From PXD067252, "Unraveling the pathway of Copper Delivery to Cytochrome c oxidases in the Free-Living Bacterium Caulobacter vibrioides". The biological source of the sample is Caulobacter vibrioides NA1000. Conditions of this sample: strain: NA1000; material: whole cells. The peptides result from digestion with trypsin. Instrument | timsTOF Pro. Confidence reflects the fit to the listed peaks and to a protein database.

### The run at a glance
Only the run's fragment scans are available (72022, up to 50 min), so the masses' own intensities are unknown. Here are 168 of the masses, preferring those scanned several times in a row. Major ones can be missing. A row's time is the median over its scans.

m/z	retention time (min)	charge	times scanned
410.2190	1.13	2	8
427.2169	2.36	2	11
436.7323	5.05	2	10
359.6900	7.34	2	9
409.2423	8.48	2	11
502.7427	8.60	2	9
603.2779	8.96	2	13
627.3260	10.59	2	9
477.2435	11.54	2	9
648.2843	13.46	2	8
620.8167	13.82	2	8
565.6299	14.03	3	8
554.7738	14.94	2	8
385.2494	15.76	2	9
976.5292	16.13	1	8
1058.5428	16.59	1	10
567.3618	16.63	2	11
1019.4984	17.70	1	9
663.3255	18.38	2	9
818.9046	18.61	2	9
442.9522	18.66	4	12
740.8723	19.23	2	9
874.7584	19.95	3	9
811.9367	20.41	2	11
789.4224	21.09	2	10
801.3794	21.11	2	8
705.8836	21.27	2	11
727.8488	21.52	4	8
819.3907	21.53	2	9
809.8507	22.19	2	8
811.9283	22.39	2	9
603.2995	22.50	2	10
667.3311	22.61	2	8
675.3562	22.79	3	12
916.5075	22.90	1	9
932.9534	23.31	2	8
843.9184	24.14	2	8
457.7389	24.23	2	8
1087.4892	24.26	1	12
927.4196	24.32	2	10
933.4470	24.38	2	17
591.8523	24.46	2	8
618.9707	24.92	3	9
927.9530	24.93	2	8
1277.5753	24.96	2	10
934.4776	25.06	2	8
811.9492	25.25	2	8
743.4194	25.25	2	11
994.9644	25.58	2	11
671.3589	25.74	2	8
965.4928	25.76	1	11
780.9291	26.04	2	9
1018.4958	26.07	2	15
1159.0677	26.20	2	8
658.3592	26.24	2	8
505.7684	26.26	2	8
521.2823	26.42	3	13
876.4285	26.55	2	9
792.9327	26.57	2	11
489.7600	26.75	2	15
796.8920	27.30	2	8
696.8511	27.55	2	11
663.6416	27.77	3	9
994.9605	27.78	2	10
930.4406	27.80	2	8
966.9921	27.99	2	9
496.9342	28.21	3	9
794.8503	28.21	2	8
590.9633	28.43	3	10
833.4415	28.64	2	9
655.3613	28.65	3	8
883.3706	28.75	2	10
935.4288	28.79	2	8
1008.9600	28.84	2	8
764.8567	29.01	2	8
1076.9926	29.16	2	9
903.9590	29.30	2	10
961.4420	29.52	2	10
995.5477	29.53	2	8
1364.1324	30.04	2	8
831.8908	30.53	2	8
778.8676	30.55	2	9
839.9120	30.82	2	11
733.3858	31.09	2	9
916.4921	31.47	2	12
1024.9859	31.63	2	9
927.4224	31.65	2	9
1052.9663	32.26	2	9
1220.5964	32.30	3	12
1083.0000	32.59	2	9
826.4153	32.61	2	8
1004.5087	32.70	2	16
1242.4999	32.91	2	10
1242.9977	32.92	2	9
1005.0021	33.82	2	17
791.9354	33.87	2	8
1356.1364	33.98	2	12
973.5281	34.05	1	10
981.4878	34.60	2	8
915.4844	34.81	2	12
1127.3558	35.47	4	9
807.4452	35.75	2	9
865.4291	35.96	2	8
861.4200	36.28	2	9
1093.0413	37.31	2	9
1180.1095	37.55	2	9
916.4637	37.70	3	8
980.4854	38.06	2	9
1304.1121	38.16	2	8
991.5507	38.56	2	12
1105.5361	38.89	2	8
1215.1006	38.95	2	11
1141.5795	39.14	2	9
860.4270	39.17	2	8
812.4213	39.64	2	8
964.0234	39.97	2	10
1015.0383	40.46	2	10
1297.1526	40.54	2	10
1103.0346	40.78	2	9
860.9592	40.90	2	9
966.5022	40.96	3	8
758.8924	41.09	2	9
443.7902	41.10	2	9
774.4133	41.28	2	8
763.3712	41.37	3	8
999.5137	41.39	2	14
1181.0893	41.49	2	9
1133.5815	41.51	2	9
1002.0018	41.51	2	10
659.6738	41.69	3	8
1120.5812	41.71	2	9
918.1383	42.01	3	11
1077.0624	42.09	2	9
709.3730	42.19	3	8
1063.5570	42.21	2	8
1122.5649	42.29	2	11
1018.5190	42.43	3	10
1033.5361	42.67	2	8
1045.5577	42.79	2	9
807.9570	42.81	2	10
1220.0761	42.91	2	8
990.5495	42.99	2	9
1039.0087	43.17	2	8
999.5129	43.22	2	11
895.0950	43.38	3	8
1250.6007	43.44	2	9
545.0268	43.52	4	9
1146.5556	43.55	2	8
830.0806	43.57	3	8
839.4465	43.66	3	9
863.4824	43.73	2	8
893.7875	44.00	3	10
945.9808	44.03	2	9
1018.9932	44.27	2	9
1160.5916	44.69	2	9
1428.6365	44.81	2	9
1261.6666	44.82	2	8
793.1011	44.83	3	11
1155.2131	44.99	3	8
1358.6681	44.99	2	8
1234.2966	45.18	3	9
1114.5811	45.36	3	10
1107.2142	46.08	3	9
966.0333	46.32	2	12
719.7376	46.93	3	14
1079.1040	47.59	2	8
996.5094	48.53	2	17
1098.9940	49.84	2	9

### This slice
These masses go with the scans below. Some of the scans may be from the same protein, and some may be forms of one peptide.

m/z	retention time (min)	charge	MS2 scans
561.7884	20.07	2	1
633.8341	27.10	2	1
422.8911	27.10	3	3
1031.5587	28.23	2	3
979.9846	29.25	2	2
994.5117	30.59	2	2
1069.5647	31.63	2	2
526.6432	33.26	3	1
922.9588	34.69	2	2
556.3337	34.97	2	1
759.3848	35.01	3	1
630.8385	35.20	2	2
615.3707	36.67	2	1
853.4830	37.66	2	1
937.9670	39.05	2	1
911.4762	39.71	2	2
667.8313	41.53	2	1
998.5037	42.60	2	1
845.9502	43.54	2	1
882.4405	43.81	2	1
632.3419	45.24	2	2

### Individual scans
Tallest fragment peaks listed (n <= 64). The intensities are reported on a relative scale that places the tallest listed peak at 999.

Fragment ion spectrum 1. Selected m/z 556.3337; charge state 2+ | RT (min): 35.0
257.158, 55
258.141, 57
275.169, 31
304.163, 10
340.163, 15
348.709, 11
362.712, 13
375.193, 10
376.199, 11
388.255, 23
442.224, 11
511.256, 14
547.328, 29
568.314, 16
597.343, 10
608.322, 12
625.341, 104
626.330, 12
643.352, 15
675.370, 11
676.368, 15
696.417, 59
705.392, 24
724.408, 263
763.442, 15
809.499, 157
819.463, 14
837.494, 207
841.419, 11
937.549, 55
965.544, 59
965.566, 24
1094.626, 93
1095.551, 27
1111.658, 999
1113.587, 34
Fragment ions:
| m/z | ion |
|---|---|
| 275.169 | y2 |
| 388.255 | y3 |
| 568.314 | b5 |
| 625.341 | b6 |
| 724.408 | b7 |
| 362.712 | b7²⁺ |
| 837.494 | b8 |
| 965.544 | b9 |
| 257.158 | y2-H2O |
| 258.141 | y2-NH3 |
| 937.549 | y9-H2O |
| 608.322 | b6-NH3 |
| 304.163 | b6-H2O²⁺ |
| 597.343 | a6 |
| 696.417 | a7 |
| 809.499 | a8 |
| 547.328 | precursor-H2O²⁺ |
| 1111.658 | precursor |
Candidates, best first:
1. RPQVSGVIQK (0.99)
Protein: Periplasmic multidrug efflux lipoprotein (CCNA_00851, A0A0H3C5Q7)

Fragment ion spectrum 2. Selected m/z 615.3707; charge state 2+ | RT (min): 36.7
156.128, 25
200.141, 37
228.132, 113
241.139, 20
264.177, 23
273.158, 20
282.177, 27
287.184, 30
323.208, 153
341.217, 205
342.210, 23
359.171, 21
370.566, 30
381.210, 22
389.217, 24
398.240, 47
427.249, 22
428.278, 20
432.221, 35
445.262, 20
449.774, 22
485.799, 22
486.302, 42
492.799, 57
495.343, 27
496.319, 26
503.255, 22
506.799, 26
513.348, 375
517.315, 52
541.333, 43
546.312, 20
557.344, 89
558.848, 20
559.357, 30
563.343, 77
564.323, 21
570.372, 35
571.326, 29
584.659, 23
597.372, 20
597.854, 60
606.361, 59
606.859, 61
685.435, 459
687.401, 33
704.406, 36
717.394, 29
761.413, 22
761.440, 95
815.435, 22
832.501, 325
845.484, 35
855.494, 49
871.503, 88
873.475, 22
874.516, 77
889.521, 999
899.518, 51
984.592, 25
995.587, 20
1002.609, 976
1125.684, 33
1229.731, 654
Fragment ions:
| m/z | ion |
|---|---|
| 513.348 | y4 |
| 685.435 | y6 |
| 832.501 | y7 |
| 889.521 | y8 |
| 445.262 | y8²⁺ |
| 1002.609 | y9 |
| 228.132 | b2 |
| 341.217 | b3 |
| 398.240 | b4 |
| 717.394 | b7 |
| 496.319 | y4-NH3 |
| 597.372 | y5-NH3 |
| 871.503 | y8-H2O |
| 984.592 | y9-H2O |
| 492.799 | y9-H2O²⁺ |
| 323.208 | b3-H2O |
| 381.210 | b4-NH3 |
| 200.141 | a2 |
| 606.361 | precursor-H2O²⁺ |
| 606.859 | precursor-NH3²⁺ |
| 1229.731 | precursor |
| 389.217 | int(LGFA) |
Candidates, best first:
1. NLLGFATPLRK (0.99)
Protein: FAD-linked oxidoreductase (CCNA_01277, A0A0H3C651)

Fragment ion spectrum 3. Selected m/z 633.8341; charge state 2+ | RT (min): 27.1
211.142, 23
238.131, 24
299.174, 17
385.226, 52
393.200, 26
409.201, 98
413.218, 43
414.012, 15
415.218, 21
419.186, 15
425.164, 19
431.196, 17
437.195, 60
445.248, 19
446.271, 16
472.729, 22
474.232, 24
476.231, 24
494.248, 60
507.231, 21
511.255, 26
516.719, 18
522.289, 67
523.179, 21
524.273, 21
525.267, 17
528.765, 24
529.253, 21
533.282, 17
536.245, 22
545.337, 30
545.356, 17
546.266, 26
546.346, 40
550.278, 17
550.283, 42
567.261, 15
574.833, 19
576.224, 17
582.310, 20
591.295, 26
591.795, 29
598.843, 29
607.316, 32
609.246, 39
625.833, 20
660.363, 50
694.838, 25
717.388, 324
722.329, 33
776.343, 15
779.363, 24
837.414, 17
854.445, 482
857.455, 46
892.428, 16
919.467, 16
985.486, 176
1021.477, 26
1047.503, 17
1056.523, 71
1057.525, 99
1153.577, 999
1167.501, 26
Fragment ions:
| m/z | ion |
|---|---|
| 446.271 | y4 |
| 545.337 | y5 |
| 660.363 | y6 |
| 717.388 | y7 |
| 854.445 | y8 |
| 985.486 | y9 |
| 1056.523 | y10 |
| 528.765 | y10²⁺ |
| 1153.577 | y11 |
| 211.142 | b2 |
| 413.218 | b4 |
| 550.283 | b5 |
| 722.329 | b7 |
| 837.414 | y8-NH3 |
| 385.226 | a4 |
| 522.289 | a5 |
| 437.195 | int(PAMH) |
| 609.246 | int(PAMHGD) |
Candidates, best first:
1. IPAMHGDVTGLR (0.50)
2. LPAMHGDVTGLR (0.50)
The sequence fits with Ile and with Leu.
Protein: FAD-linked oxidoreductase (CCNA_01277, A0A0H3C651)

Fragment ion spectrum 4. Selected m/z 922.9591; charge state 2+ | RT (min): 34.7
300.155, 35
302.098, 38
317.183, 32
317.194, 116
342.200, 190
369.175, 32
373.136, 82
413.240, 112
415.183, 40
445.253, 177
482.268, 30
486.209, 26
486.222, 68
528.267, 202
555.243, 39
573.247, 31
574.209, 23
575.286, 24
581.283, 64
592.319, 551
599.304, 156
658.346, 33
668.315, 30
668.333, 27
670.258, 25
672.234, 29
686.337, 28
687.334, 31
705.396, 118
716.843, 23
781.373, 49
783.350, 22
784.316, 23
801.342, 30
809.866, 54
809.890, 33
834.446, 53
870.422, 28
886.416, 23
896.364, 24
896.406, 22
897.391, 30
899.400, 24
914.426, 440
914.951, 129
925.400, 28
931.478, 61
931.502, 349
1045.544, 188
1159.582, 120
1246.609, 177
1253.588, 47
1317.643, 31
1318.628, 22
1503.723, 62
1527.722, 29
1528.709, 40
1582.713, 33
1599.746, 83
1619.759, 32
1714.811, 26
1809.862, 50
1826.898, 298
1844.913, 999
Fragment ions:
| m/z | ion |
|---|---|
| 317.194 | y3 |
| 445.253 | y4 |
| 592.319 | y5 |
| 705.396 | y6 |
| 834.446 | y7 |
| 931.502 | y8 |
| 1045.544 | y9 |
| 1159.582 | y10 |
| 1246.609 | y11 |
| 1317.643 | y12 |
| 716.843 | y13²⁺ |
| 1503.723 | y14 |
| 809.866 | y15²⁺ |
| 342.200 | b3 |
| 413.240 | b4 |
| 528.267 | b5 |
| 599.304 | b6 |
| 686.337 | b7 |
| 914.426 | b9 |
| 1253.588 | b12 |
| 1528.709 | b14 |
| 1599.746 | b15 |
| 575.286 | y5-NH3 |
| 1714.811 | y16-NH3 |
| 581.283 | b6-H2O |
| 668.333 | b7-H2O |
| 783.350 | b8-NH3 |
| 896.406 | b9-H2O |
| 897.391 | b9-NH3 |
| 1582.713 | b15-NH3 |
| 1844.913 | precursor |
| 300.155 | int(IDA) |
| 302.098 | int(DAD) |
| 373.136 | int(DADA) |
| 415.183 | int(IDAD) |
Candidates, best first:
1. IIDADASNNPEIFQAAR (0.99)
Protein: FAD-linked oxidoreductase (CCNA_01277, A0A0H3C651)

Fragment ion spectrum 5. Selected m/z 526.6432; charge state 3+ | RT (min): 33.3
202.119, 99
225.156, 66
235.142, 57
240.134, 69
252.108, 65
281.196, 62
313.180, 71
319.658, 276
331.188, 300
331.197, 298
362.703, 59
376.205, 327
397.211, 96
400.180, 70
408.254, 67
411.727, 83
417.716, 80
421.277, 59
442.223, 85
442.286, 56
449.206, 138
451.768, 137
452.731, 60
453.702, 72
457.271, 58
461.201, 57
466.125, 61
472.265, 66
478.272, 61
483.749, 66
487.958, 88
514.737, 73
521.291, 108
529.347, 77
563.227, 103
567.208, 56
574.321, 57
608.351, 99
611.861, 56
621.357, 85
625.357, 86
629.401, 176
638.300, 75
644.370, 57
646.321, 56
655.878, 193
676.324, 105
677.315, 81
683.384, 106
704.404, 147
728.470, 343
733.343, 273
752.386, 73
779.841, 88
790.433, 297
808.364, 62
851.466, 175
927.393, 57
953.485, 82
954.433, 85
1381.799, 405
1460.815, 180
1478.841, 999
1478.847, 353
Fragment ions:
| m/z | ion |
|---|---|
| 331.197 | y3 |
| 629.401 | y6 |
| 728.470 | y7 |
| 421.277 | y8²⁺ |
| 655.878 | y12²⁺ |
| 1381.799 | y13 |
| 1478.847 | y14 |
| 611.861 | y11-NH3²⁺ |
| 1460.815 | y14-H2O |
| 240.134 | int(PAA) |
| 638.300 | int(PAAFNH) |
Candidates, best first:
1. VPAAFNHLVGLKPSK (0.99)
Protein: Allophanate hydrolase (CCNA_01906, A0A0H3CAL6)

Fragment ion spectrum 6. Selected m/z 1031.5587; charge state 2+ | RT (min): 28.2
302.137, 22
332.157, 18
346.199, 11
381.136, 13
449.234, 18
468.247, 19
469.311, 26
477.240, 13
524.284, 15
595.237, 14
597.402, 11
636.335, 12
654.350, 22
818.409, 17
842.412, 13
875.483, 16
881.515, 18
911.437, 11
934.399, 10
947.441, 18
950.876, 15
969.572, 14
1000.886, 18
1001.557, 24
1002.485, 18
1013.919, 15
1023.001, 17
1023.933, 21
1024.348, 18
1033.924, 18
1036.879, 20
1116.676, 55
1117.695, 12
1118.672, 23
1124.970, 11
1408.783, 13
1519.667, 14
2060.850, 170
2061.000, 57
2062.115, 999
Fragment ions:
| m/z | ion |
|---|---|
| 469.311 | y4 |
| 597.402 | y5 |
| 1116.676 | y10 |
| 1408.783 | y12 |
| 302.137 | b3 |
| 654.350 | b7 |
| 636.335 | b7-H2O |
| 2062.115 | precursor |
Candidates, best first:
1. EATPALAYEPPPVEKPKPK (0.90)
Protein: Uncharacterized protein (CCNA_03900, A0A0H3IA83)

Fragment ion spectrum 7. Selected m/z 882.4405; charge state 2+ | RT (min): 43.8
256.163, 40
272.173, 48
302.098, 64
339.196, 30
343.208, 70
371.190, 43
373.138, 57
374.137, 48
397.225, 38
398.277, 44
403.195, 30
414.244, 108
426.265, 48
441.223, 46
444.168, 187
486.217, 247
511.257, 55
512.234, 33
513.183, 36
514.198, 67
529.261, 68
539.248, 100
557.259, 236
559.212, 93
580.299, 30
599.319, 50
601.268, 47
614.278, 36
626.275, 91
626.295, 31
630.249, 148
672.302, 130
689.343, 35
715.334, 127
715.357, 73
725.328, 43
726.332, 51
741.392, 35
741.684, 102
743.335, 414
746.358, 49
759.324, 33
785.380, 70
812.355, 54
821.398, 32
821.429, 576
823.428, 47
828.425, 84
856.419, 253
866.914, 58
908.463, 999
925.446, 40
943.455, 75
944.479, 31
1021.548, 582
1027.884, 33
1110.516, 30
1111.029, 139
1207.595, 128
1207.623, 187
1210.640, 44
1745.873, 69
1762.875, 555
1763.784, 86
Fragment ions:
| m/z | ion |
|---|---|
| 272.173 | y2 |
| 343.208 | y3 |
| 414.244 | y4 |
| 821.429 | y7 |
| 908.463 | y8 |
| 1021.548 | y9 |
| 1207.623 | y10 |
| 256.163 | b3 |
| 371.190 | b4 |
| 486.217 | b5 |
| 557.259 | b6 |
| 743.335 | b7 |
| 856.419 | b8 |
| 943.455 | b9 |
| 397.225 | y4-NH3 |
| 746.358 | y13-NH3²⁺ |
| 539.248 | b6-H2O |
| 725.328 | b7-H2O |
| 925.446 | b9-H2O |
| 529.261 | a6 |
| 828.425 | a8 |
| 302.098 | int(ADD) |
| 403.195 | int(YAAP) |
Candidates, best first:
1. IAADDAWLSPFYAAPR (0.99)
Protein: FAD-linked oxidoreductase (CCNA_01277, A0A0H3C651)

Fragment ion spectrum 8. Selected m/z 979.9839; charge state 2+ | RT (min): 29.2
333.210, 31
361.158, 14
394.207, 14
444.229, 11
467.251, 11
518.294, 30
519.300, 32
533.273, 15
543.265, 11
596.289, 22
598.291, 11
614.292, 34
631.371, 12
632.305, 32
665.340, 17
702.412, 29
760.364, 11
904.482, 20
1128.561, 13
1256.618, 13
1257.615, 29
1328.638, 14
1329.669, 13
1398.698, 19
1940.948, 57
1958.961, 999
Fragment ions:
| m/z | ion |
|---|---|
| 333.210 | y3 |
| 518.294 | y5 |
| 631.371 | y6 |
| 702.412 | y7 |
| 904.482 | y9 |
| 1128.561 | y11 |
| 1256.618 | y13 |
| 1398.698 | y15 |
| 632.305 | b7 |
| 760.364 | b9 |
| 543.265 | b6-H2O |
| 614.292 | b7-H2O |
| 1958.961 | precursor |
Candidates, best first:
1. SLAASMAAGASHSDAIGQVSK (0.99)
Protein: Secreted protease sapA (sapA, A0A0H3C6K3)

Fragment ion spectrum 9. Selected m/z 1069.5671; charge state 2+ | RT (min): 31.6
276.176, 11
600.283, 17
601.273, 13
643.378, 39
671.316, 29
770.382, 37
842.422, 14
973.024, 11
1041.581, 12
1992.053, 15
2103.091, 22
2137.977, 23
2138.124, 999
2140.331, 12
Fragment ions:
| m/z | ion |
|---|---|
| 643.378 | y6 |
| 600.283 | b5 |
| 671.316 | b6 |
| 770.382 | b7 |
| 1992.053 | b20 |
| 2138.124 | precursor |
Candidates, best first:
1. GHYELAVAGLSGKPDPTAVQK (0.90)
Protein: Glucoamylase (CCNA_02365, A0A0H3C8W2)

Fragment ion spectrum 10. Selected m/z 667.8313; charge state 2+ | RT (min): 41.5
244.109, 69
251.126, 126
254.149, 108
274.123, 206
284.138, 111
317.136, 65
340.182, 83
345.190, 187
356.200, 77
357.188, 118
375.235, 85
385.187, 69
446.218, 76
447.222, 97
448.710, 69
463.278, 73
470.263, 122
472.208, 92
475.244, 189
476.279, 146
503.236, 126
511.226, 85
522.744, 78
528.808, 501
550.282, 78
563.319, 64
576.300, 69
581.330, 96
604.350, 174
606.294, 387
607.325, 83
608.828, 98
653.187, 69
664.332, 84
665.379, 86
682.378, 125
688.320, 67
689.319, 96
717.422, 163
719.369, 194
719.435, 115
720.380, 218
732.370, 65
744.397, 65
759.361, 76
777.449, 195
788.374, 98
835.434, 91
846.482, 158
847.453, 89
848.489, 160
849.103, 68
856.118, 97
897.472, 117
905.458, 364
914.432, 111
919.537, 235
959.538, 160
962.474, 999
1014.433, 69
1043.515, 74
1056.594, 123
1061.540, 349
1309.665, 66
Fragment ions:
| m/z | ion |
|---|---|
| 475.244 | y5 |
| 606.294 | y6 |
| 719.369 | y7 |
| 905.458 | y8 |
| 962.474 | y9 |
| 1061.540 | y10 |
| 274.123 | b3 |
| 1043.515 | y10-H2O |
Candidates, best first:
1. AAMVGWLMAEAGK (0.99)
Protein: Secreted protease sapA (sapA, A0A0H3C6K3)

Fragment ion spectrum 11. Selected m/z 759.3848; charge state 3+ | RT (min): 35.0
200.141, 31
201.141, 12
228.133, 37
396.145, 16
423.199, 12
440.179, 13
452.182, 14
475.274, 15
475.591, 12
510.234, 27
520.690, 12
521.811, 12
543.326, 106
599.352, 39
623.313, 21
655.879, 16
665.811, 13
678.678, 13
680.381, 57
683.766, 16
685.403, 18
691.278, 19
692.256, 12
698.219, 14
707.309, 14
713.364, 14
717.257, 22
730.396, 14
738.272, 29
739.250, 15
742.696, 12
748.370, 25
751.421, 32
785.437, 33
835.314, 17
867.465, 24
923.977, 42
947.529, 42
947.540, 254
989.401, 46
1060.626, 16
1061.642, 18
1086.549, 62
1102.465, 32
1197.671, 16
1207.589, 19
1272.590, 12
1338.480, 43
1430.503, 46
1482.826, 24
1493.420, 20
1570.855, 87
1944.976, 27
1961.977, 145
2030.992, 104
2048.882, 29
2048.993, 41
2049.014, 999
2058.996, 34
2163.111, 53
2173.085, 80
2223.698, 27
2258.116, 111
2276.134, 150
Fragment ions:
| m/z | ion |
|---|---|
| 543.326 | y5 |
| 680.381 | y6 |
| 751.421 | y7 |
| 947.540 | y9 |
| 1060.626 | y10 |
| 1197.671 | y11 |
| 599.352 | y11²⁺ |
| 655.879 | y12²⁺ |
| 1482.826 | y14 |
| 785.437 | y15²⁺ |
| 923.977 | y17²⁺ |
| 1961.977 | y18 |
| 2049.014 | y19 |
| 228.133 | b2 |
| 707.309 | b6 |
| 521.811 | y10-H2O²⁺ |
| 1944.976 | y18-NH3 |
| 2030.992 | y19-H2O |
| 200.141 | a2 |
| 2276.134 | precursor |
| 423.199 | int(DGLH) |
Candidates, best first:
1. NISDNYSDGLHIPVAHPGLTR (0.99)
Protein: Ring hydroxylating dioxygenase, alpha-subunit (CCNA_03222, A0A0H3CB50)

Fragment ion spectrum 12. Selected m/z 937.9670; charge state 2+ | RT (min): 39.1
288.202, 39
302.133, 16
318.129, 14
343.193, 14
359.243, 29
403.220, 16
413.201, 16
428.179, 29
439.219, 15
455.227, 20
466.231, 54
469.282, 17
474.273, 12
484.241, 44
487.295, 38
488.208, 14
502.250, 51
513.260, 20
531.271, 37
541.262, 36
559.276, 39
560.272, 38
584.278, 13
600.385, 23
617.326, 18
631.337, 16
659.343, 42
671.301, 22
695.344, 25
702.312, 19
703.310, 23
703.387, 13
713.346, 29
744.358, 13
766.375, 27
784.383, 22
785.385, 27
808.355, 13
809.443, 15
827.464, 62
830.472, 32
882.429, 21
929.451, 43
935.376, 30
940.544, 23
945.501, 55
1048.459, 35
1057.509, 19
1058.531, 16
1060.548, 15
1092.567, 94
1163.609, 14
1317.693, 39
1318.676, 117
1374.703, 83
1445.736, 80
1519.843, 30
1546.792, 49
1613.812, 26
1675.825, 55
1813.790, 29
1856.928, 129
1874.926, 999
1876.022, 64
Fragment ions:
| m/z | ion |
|---|---|
| 631.337 | y5 |
| 827.464 | y7 |
| 940.544 | y8 |
| 1613.812 | y13 |
| 935.376 | b7 |
| 1048.459 | b8 |
| 808.355 | b13²⁺ |
| 809.443 | y7-H2O |
| 929.451 | precursor-NH3²⁺ |
| 1874.926 | precursor |
Candidates, best first:
1. FNEMEFHLPVENQLK (0.90)
Protein: FAD-linked oxidoreductase (CCNA_01277, A0A0H3C651)
Probably co-isolated: LSETAGPGAFDTEIQALR (2+), giving y2 288.202, y3 359.243, b5 502.250, b6 559.276, y5 600.385, b8 713.346, b9 784.383, y7 830.472, y8 945.501, y9 1092.567, y10 1163.609, y13 1374.703, y14 1445.736, y15 1546.792, y16 1675.825

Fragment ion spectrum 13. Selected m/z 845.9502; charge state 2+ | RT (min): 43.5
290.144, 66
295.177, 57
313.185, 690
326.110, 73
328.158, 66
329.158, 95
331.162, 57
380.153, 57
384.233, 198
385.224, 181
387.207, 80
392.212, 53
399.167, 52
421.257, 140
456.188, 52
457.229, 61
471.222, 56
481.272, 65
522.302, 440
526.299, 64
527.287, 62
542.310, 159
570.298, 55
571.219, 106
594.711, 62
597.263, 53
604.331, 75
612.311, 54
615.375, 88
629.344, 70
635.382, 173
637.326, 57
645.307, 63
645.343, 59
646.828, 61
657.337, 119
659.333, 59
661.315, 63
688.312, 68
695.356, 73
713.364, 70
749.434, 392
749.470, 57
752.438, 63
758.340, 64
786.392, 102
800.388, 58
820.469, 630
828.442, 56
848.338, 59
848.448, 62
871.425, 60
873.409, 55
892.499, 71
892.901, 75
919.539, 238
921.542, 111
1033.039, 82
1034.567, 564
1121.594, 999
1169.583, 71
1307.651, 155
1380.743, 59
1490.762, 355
Fragment ions:
| m/z | ion |
|---|---|
| 421.257 | y3 |
| 522.302 | y4 |
| 635.382 | y5 |
| 749.434 | y6 |
| 820.469 | y7 |
| 919.539 | y8 |
| 1034.567 | y9 |
| 1121.594 | y10 |
| 1307.651 | y11 |
| 313.185 | b3 |
| 570.298 | b5 |
| 657.337 | b6 |
| 871.425 | b8 |
| 1169.583 | b11 |
| 645.343 | y11-H2O²⁺ |
| 295.177 | b3-H2O |
| 542.310 | a5 |
Candidates, best first:
1. ALQAWSDVANITFVR (0.99)
Protein: Secreted protease sapA (sapA, A0A0H3C6K3)

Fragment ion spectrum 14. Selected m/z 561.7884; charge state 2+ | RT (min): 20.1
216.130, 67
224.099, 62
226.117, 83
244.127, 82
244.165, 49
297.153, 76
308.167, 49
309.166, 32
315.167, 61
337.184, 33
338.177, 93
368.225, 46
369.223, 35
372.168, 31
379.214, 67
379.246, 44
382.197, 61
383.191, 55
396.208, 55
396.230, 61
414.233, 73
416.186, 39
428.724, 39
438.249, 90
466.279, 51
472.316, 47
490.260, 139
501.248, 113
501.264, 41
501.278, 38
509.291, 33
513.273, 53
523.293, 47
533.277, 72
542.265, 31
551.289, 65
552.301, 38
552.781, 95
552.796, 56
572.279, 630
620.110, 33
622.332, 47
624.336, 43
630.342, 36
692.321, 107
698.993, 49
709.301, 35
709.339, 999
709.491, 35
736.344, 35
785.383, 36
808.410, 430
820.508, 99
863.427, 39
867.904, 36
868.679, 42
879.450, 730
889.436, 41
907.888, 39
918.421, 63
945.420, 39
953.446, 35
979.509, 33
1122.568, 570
Fragment ions:
| m/z | ion |
|---|---|
| 338.177 | y2 |
| 501.248 | y3 |
| 572.279 | y4 |
| 709.339 | y5 |
| 808.410 | y6 |
| 879.450 | y7 |
| 533.277 | y9²⁺ |
| 244.127 | b3 |
| 315.167 | b4 |
| 414.233 | b5 |
| 551.289 | b6 |
| 622.332 | b7 |
| 785.383 | b8 |
| 692.321 | y5-NH3 |
| 226.117 | b3-H2O |
| 297.153 | b4-H2O |
| 396.230 | b5-H2O |
| 216.130 | a3 |
| 552.781 | precursor-H2O²⁺ |
| 1122.568 | precursor |
| 372.168 | int(HAY) |
Candidates, best first:
1. GSVAVHAYYR (0.99)
Protein: FAD-linked oxidoreductase (CCNA_01277, A0A0H3C651)

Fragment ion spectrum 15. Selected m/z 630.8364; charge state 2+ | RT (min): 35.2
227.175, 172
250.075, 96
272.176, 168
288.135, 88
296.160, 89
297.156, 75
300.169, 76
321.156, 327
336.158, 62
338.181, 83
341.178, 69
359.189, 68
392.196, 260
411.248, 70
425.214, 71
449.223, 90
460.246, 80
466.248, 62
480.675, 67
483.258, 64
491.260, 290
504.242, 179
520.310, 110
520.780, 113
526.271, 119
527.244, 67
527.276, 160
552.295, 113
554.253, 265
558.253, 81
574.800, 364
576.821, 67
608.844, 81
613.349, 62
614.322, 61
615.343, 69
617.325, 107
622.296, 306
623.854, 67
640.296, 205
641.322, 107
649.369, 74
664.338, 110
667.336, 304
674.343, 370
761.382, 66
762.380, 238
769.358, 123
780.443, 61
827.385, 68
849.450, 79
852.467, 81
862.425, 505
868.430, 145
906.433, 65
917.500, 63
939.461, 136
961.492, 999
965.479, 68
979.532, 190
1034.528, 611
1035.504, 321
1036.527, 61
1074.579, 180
Fragment ions:
| m/z | ion |
|---|---|
| 504.242 | y5 |
| 617.325 | y6 |
| 674.343 | y7 |
| 761.382 | y8 |
| 862.425 | y9 |
| 961.492 | y10 |
| 1074.579 | y11 |
| 300.169 | b2 |
| 272.176 | a2 |
| 359.189 | int(TSGL) |
Candidates, best first:
1. WLVTSGLNAGDK (0.90)
Protein: Periplasmic multidrug efflux lipoprotein (CCNA_00851, A0A0H3C5Q7)

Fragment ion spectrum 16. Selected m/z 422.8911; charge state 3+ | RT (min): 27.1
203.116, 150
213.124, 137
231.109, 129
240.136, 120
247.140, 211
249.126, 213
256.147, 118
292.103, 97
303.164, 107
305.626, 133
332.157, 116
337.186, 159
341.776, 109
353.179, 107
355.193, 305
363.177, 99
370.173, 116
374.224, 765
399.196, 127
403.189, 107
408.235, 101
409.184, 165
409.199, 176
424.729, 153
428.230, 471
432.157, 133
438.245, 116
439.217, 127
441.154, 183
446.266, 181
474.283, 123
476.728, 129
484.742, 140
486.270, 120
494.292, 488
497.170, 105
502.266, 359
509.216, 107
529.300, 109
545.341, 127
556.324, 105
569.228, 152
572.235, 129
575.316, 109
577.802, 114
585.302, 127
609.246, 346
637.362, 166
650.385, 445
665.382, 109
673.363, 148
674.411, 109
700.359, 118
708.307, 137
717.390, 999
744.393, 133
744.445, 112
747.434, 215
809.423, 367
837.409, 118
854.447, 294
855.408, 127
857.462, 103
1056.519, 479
Fragment ions:
| m/z | ion |
|---|---|
| 446.266 | y4 |
| 545.341 | y5 |
| 717.390 | y7 |
| 854.447 | y8 |
| 1056.519 | y10 |
| 700.359 | y7-NH3 |
| 837.409 | y8-NH3 |
Candidates, best first:
1. IPAMHGDVTGLR (0.45)
2. LPAMHGDVTGLR (0.45)
The sequence fits with Ile and with Leu.
Protein: FAD-linked oxidoreductase (CCNA_01277, A0A0H3C651)

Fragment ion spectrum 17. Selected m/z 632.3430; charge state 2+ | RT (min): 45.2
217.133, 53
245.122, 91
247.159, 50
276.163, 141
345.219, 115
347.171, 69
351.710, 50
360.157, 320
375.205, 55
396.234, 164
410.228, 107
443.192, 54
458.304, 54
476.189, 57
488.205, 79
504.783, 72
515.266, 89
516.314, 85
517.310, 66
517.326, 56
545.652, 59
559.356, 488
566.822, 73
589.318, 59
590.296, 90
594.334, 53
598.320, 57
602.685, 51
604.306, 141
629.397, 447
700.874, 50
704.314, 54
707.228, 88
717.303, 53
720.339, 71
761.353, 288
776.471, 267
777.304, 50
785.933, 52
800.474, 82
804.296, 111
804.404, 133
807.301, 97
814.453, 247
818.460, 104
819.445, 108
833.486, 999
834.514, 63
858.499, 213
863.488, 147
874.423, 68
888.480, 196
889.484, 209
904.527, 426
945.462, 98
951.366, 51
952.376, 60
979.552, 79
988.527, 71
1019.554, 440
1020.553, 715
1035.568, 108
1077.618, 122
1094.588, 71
Fragment ions:
| m/z | ion |
|---|---|
| 516.314 | y4 |
| 629.397 | y5 |
| 776.471 | y6 |
| 833.486 | y7 |
| 904.527 | y8 |
| 1019.554 | y9 |
| 566.822 | y10²⁺ |
| 360.157 | b3 |
Candidates, best first:
1. MLDAGFLELVR (0.99)
Protein: Glucoamylase (CCNA_02365, A0A0H3C8W2)

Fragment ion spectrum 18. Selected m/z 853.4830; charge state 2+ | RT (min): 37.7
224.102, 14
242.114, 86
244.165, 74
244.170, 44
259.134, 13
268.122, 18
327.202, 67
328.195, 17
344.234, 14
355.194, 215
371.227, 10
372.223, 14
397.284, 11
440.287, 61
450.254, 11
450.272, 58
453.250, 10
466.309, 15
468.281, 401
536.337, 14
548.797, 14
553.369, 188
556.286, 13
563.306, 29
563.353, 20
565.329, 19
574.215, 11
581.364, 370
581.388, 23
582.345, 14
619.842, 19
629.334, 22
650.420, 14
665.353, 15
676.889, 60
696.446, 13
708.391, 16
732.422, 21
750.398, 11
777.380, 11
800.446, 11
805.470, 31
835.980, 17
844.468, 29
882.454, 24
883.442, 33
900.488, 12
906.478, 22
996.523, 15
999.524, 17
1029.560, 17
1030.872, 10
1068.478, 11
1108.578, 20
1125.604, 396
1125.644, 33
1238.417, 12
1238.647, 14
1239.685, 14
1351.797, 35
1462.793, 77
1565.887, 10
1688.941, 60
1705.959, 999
Fragment ions:
| m/z | ion |
|---|---|
| 244.165 | y2 |
| 629.334 | y5 |
| 900.488 | y8 |
| 1125.604 | y10 |
| 563.306 | y10²⁺ |
| 619.842 | y11²⁺ |
| 242.114 | b3 |
| 355.194 | b4 |
| 468.281 | b5 |
| 581.364 | b6 |
| 1462.793 | b14 |
| 1108.578 | y10-NH3 |
| 224.102 | b3-H2O |
| 450.272 | b5-H2O |
| 563.353 | b6-H2O |
| 327.202 | a4 |
| 440.287 | a5 |
| 553.369 | a6 |
| 844.468 | precursor-H2O²⁺ |
| 1705.959 | precursor |
| 371.227 | int(SGIL) |
Candidates, best first:
1. PSGILIPQTAVNRDPK (0.90)
Protein: Periplasmic multidrug efflux lipoprotein (CCNA_00851, A0A0H3C5Q7)

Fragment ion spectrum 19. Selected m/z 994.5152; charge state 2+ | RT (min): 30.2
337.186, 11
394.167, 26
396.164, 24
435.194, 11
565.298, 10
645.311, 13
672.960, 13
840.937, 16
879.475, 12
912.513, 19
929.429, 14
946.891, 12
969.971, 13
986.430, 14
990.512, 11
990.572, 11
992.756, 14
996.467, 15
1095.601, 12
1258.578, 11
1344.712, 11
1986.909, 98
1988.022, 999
Fragment ions:
| m/z | ion |
|---|---|
| 565.298 | y5 |
| 1344.712 | y13 |
| 879.475 | y16²⁺ |
| 394.167 | b3 |
| 929.429 | b8 |
| 1988.022 | precursor |
Candidates, best first:
1. TEYLHVDAAGRPLSPAYK (0.90)
Protein: Glucoamylase (CCNA_02365, A0A0H3C8W2)

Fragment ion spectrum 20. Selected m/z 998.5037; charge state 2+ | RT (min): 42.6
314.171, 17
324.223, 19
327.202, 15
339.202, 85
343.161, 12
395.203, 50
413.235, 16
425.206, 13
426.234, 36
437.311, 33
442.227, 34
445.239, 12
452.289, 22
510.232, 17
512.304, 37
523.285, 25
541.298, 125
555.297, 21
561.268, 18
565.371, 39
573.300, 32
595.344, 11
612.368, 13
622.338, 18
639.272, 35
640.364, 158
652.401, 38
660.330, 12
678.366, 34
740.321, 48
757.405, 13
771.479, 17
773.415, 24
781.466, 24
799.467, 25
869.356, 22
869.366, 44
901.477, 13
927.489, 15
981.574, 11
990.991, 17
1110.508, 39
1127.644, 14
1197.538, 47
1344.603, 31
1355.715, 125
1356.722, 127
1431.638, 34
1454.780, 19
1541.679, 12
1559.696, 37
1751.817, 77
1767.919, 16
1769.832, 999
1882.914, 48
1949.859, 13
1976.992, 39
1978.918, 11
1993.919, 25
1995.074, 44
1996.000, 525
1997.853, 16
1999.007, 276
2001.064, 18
Fragment ions:
| m/z | ion |
|---|---|
| 395.203 | y3 |
| 510.232 | y4 |
| 639.272 | y5 |
| 740.321 | y6 |
| 869.366 | y7 |
| 1110.508 | y9 |
| 1197.538 | y10 |
| 1344.603 | y11 |
| 1431.638 | y12 |
| 1559.696 | y13 |
| 1769.832 | y15 |
| 1882.914 | y16 |
| 437.311 | b4 |
| 565.371 | b5 |
| 652.401 | b6 |
| 799.467 | b7 |
| 1127.644 | b10 |
| 1541.679 | y13-H2O |
| 1751.817 | y15-H2O |
| 781.466 | b7-H2O |
| 981.574 | b9-H2O |
| 771.479 | a7 |
| 1996.000 | precursor |
| 339.202 | int(PLQ) |
| 426.234 | int(PLQS) |
| 452.289 | int(LPLQ) |
| 573.300 | int(PLQSF) |
| 660.330 | int(PLQSFS) |
Candidates, best first:
1. LLPLQSFSLQETEDGYR (0.99)
Protein: Uncharacterized protein (CCNA_03216, A0A0H3CB22)
Probably co-isolated: VQVDVVPPPGFSSDLPTLK (2+), giving b3 327.202, b4 442.227, b5 541.298, b6 640.364, y13 1355.715, y14 1454.780

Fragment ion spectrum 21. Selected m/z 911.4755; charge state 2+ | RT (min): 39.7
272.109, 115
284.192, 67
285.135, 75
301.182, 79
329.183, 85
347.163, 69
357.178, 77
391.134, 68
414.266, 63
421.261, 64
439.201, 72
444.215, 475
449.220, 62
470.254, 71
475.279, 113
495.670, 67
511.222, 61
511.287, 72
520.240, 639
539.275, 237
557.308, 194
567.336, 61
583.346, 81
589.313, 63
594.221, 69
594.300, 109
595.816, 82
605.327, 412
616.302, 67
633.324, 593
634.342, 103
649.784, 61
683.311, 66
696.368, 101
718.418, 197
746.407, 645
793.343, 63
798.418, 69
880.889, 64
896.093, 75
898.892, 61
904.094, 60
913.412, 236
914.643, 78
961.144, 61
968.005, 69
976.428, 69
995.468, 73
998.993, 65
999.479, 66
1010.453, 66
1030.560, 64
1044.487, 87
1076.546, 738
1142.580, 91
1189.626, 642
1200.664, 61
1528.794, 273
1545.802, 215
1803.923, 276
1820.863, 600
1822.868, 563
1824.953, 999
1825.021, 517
Fragment ions:
| m/z | ion |
|---|---|
| 347.163 | y3 |
| 444.215 | y4 |
| 557.308 | y5 |
| 1076.546 | y10 |
| 1189.626 | y11 |
| 1545.802 | y14 |
| 520.240 | b4 |
| 633.324 | b5 |
| 746.407 | b6 |
| 616.302 | b5-NH3 |
| 605.327 | a5 |
| 357.178 | int(QDI) |
Candidates, best first:
1. LYQDILPDVAHLPGDR (0.45)
2. LYQDLLPDVAHLPGDR (0.45)
The sequence fits with Ile and with Leu.
Protein: Ring hydroxylating dioxygenase, alpha-subunit (CCNA_03222, A0A0H3CB50)

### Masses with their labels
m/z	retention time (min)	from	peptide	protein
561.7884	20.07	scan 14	GSVAVHAYYR	FAD-linked oxidoreductase (A0A0H3C651)
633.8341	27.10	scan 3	IPAMHGDVTGLR (I or L uncertain)	FAD-linked oxidoreductase (A0A0H3C651)
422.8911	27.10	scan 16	IPAMHGDVTGLR (I or L uncertain)	FAD-linked oxidoreductase (A0A0H3C651)
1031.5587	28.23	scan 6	EATPALAYEPPPVEKPKPK	Uncharacterized protein (A0A0H3IA83)
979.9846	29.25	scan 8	SLAASMAAGASHSDAIGQVSK	sapA
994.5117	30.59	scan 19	TEYLHVDAAGRPLSPAYK	Glucoamylase (A0A0H3C8W2)
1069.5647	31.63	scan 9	GHYELAVAGLSGKPDPTAVQK	Glucoamylase (A0A0H3C8W2)
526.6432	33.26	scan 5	VPAAFNHLVGLKPSK	Allophanate hydrolase (A0A0H3CAL6)
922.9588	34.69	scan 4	IIDADASNNPEIFQAAR	FAD-linked oxidoreductase (A0A0H3C651)
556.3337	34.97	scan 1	RPQVSGVIQK	Periplasmic multidrug efflux lipoprotein (A0A0H3C5Q7)
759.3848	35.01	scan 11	NISDNYSDGLHIPVAHPGLTR	Ring hydroxylating dioxygenase, alpha-subunit (A0A0H3CB50)
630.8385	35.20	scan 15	WLVTSGLNAGDK	Periplasmic multidrug efflux lipoprotein (A0A0H3C5Q7)
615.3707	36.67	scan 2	NLLGFATPLRK	FAD-linked oxidoreductase (A0A0H3C651)
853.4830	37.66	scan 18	PSGILIPQTAVNRDPK	Periplasmic multidrug efflux lipoprotein (A0A0H3C5Q7)
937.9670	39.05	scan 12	FNEMEFHLPVENQLK	FAD-linked oxidoreductase (A0A0H3C651)
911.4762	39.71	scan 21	LYQDILPDVAHLPGDR (I or L uncertain)	Ring hydroxylating dioxygenase, alpha-subunit (A0A0H3CB50)
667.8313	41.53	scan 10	AAMVGWLMAEAGK	sapA
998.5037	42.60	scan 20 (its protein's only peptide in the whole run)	LLPLQSFSLQETEDGYR	Uncharacterized protein (A0A0H3CB22) (rests on one peptide)
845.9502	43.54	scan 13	ALQAWSDVANITFVR	sapA
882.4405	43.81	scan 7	IAADDAWLSPFYAAPR	FAD-linked oxidoreductase (A0A0H3C651)
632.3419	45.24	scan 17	MLDAGFLELVR	Glucoamylase (A0A0H3C8W2)

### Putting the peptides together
- Scans 1, 15 and 18: 3 peptides of Periplasmic multidrug efflux lipoprotein (CCNA_00851, A0A0H3C5Q7). These scans cover residues 71-80, 304-319 and 347-358 of its 388 residues.
- Scans 2, 3, 4, 7, 12, 14 and 16: 6 peptides of FAD-linked oxidoreductase (CCNA_01277, A0A0H3C651). These scans cover residues 168-179, 187-203, 294-304, 335-349 and 374-399 of its 468 residues.
- Scans 8, 10 and 13: 3 peptides of Secreted protease sapA (sapA, A0A0H3C6K3). These scans cover residues 105-119, 460-480 and 607-619 of its 658 residues.
- Scans 9, 17 and 19: 3 peptides of Glucoamylase (CCNA_02365, A0A0H3C8W2). These scans cover residues 105-122, 576-586 and 672-692 of its 771 residues.
- Scans 11 and 21: 2 peptides of Ring hydroxylating dioxygenase, alpha-subunit (CCNA_03222, A0A0H3CB50). These scans cover residues 216-236 and 269-284 of its 404 residues.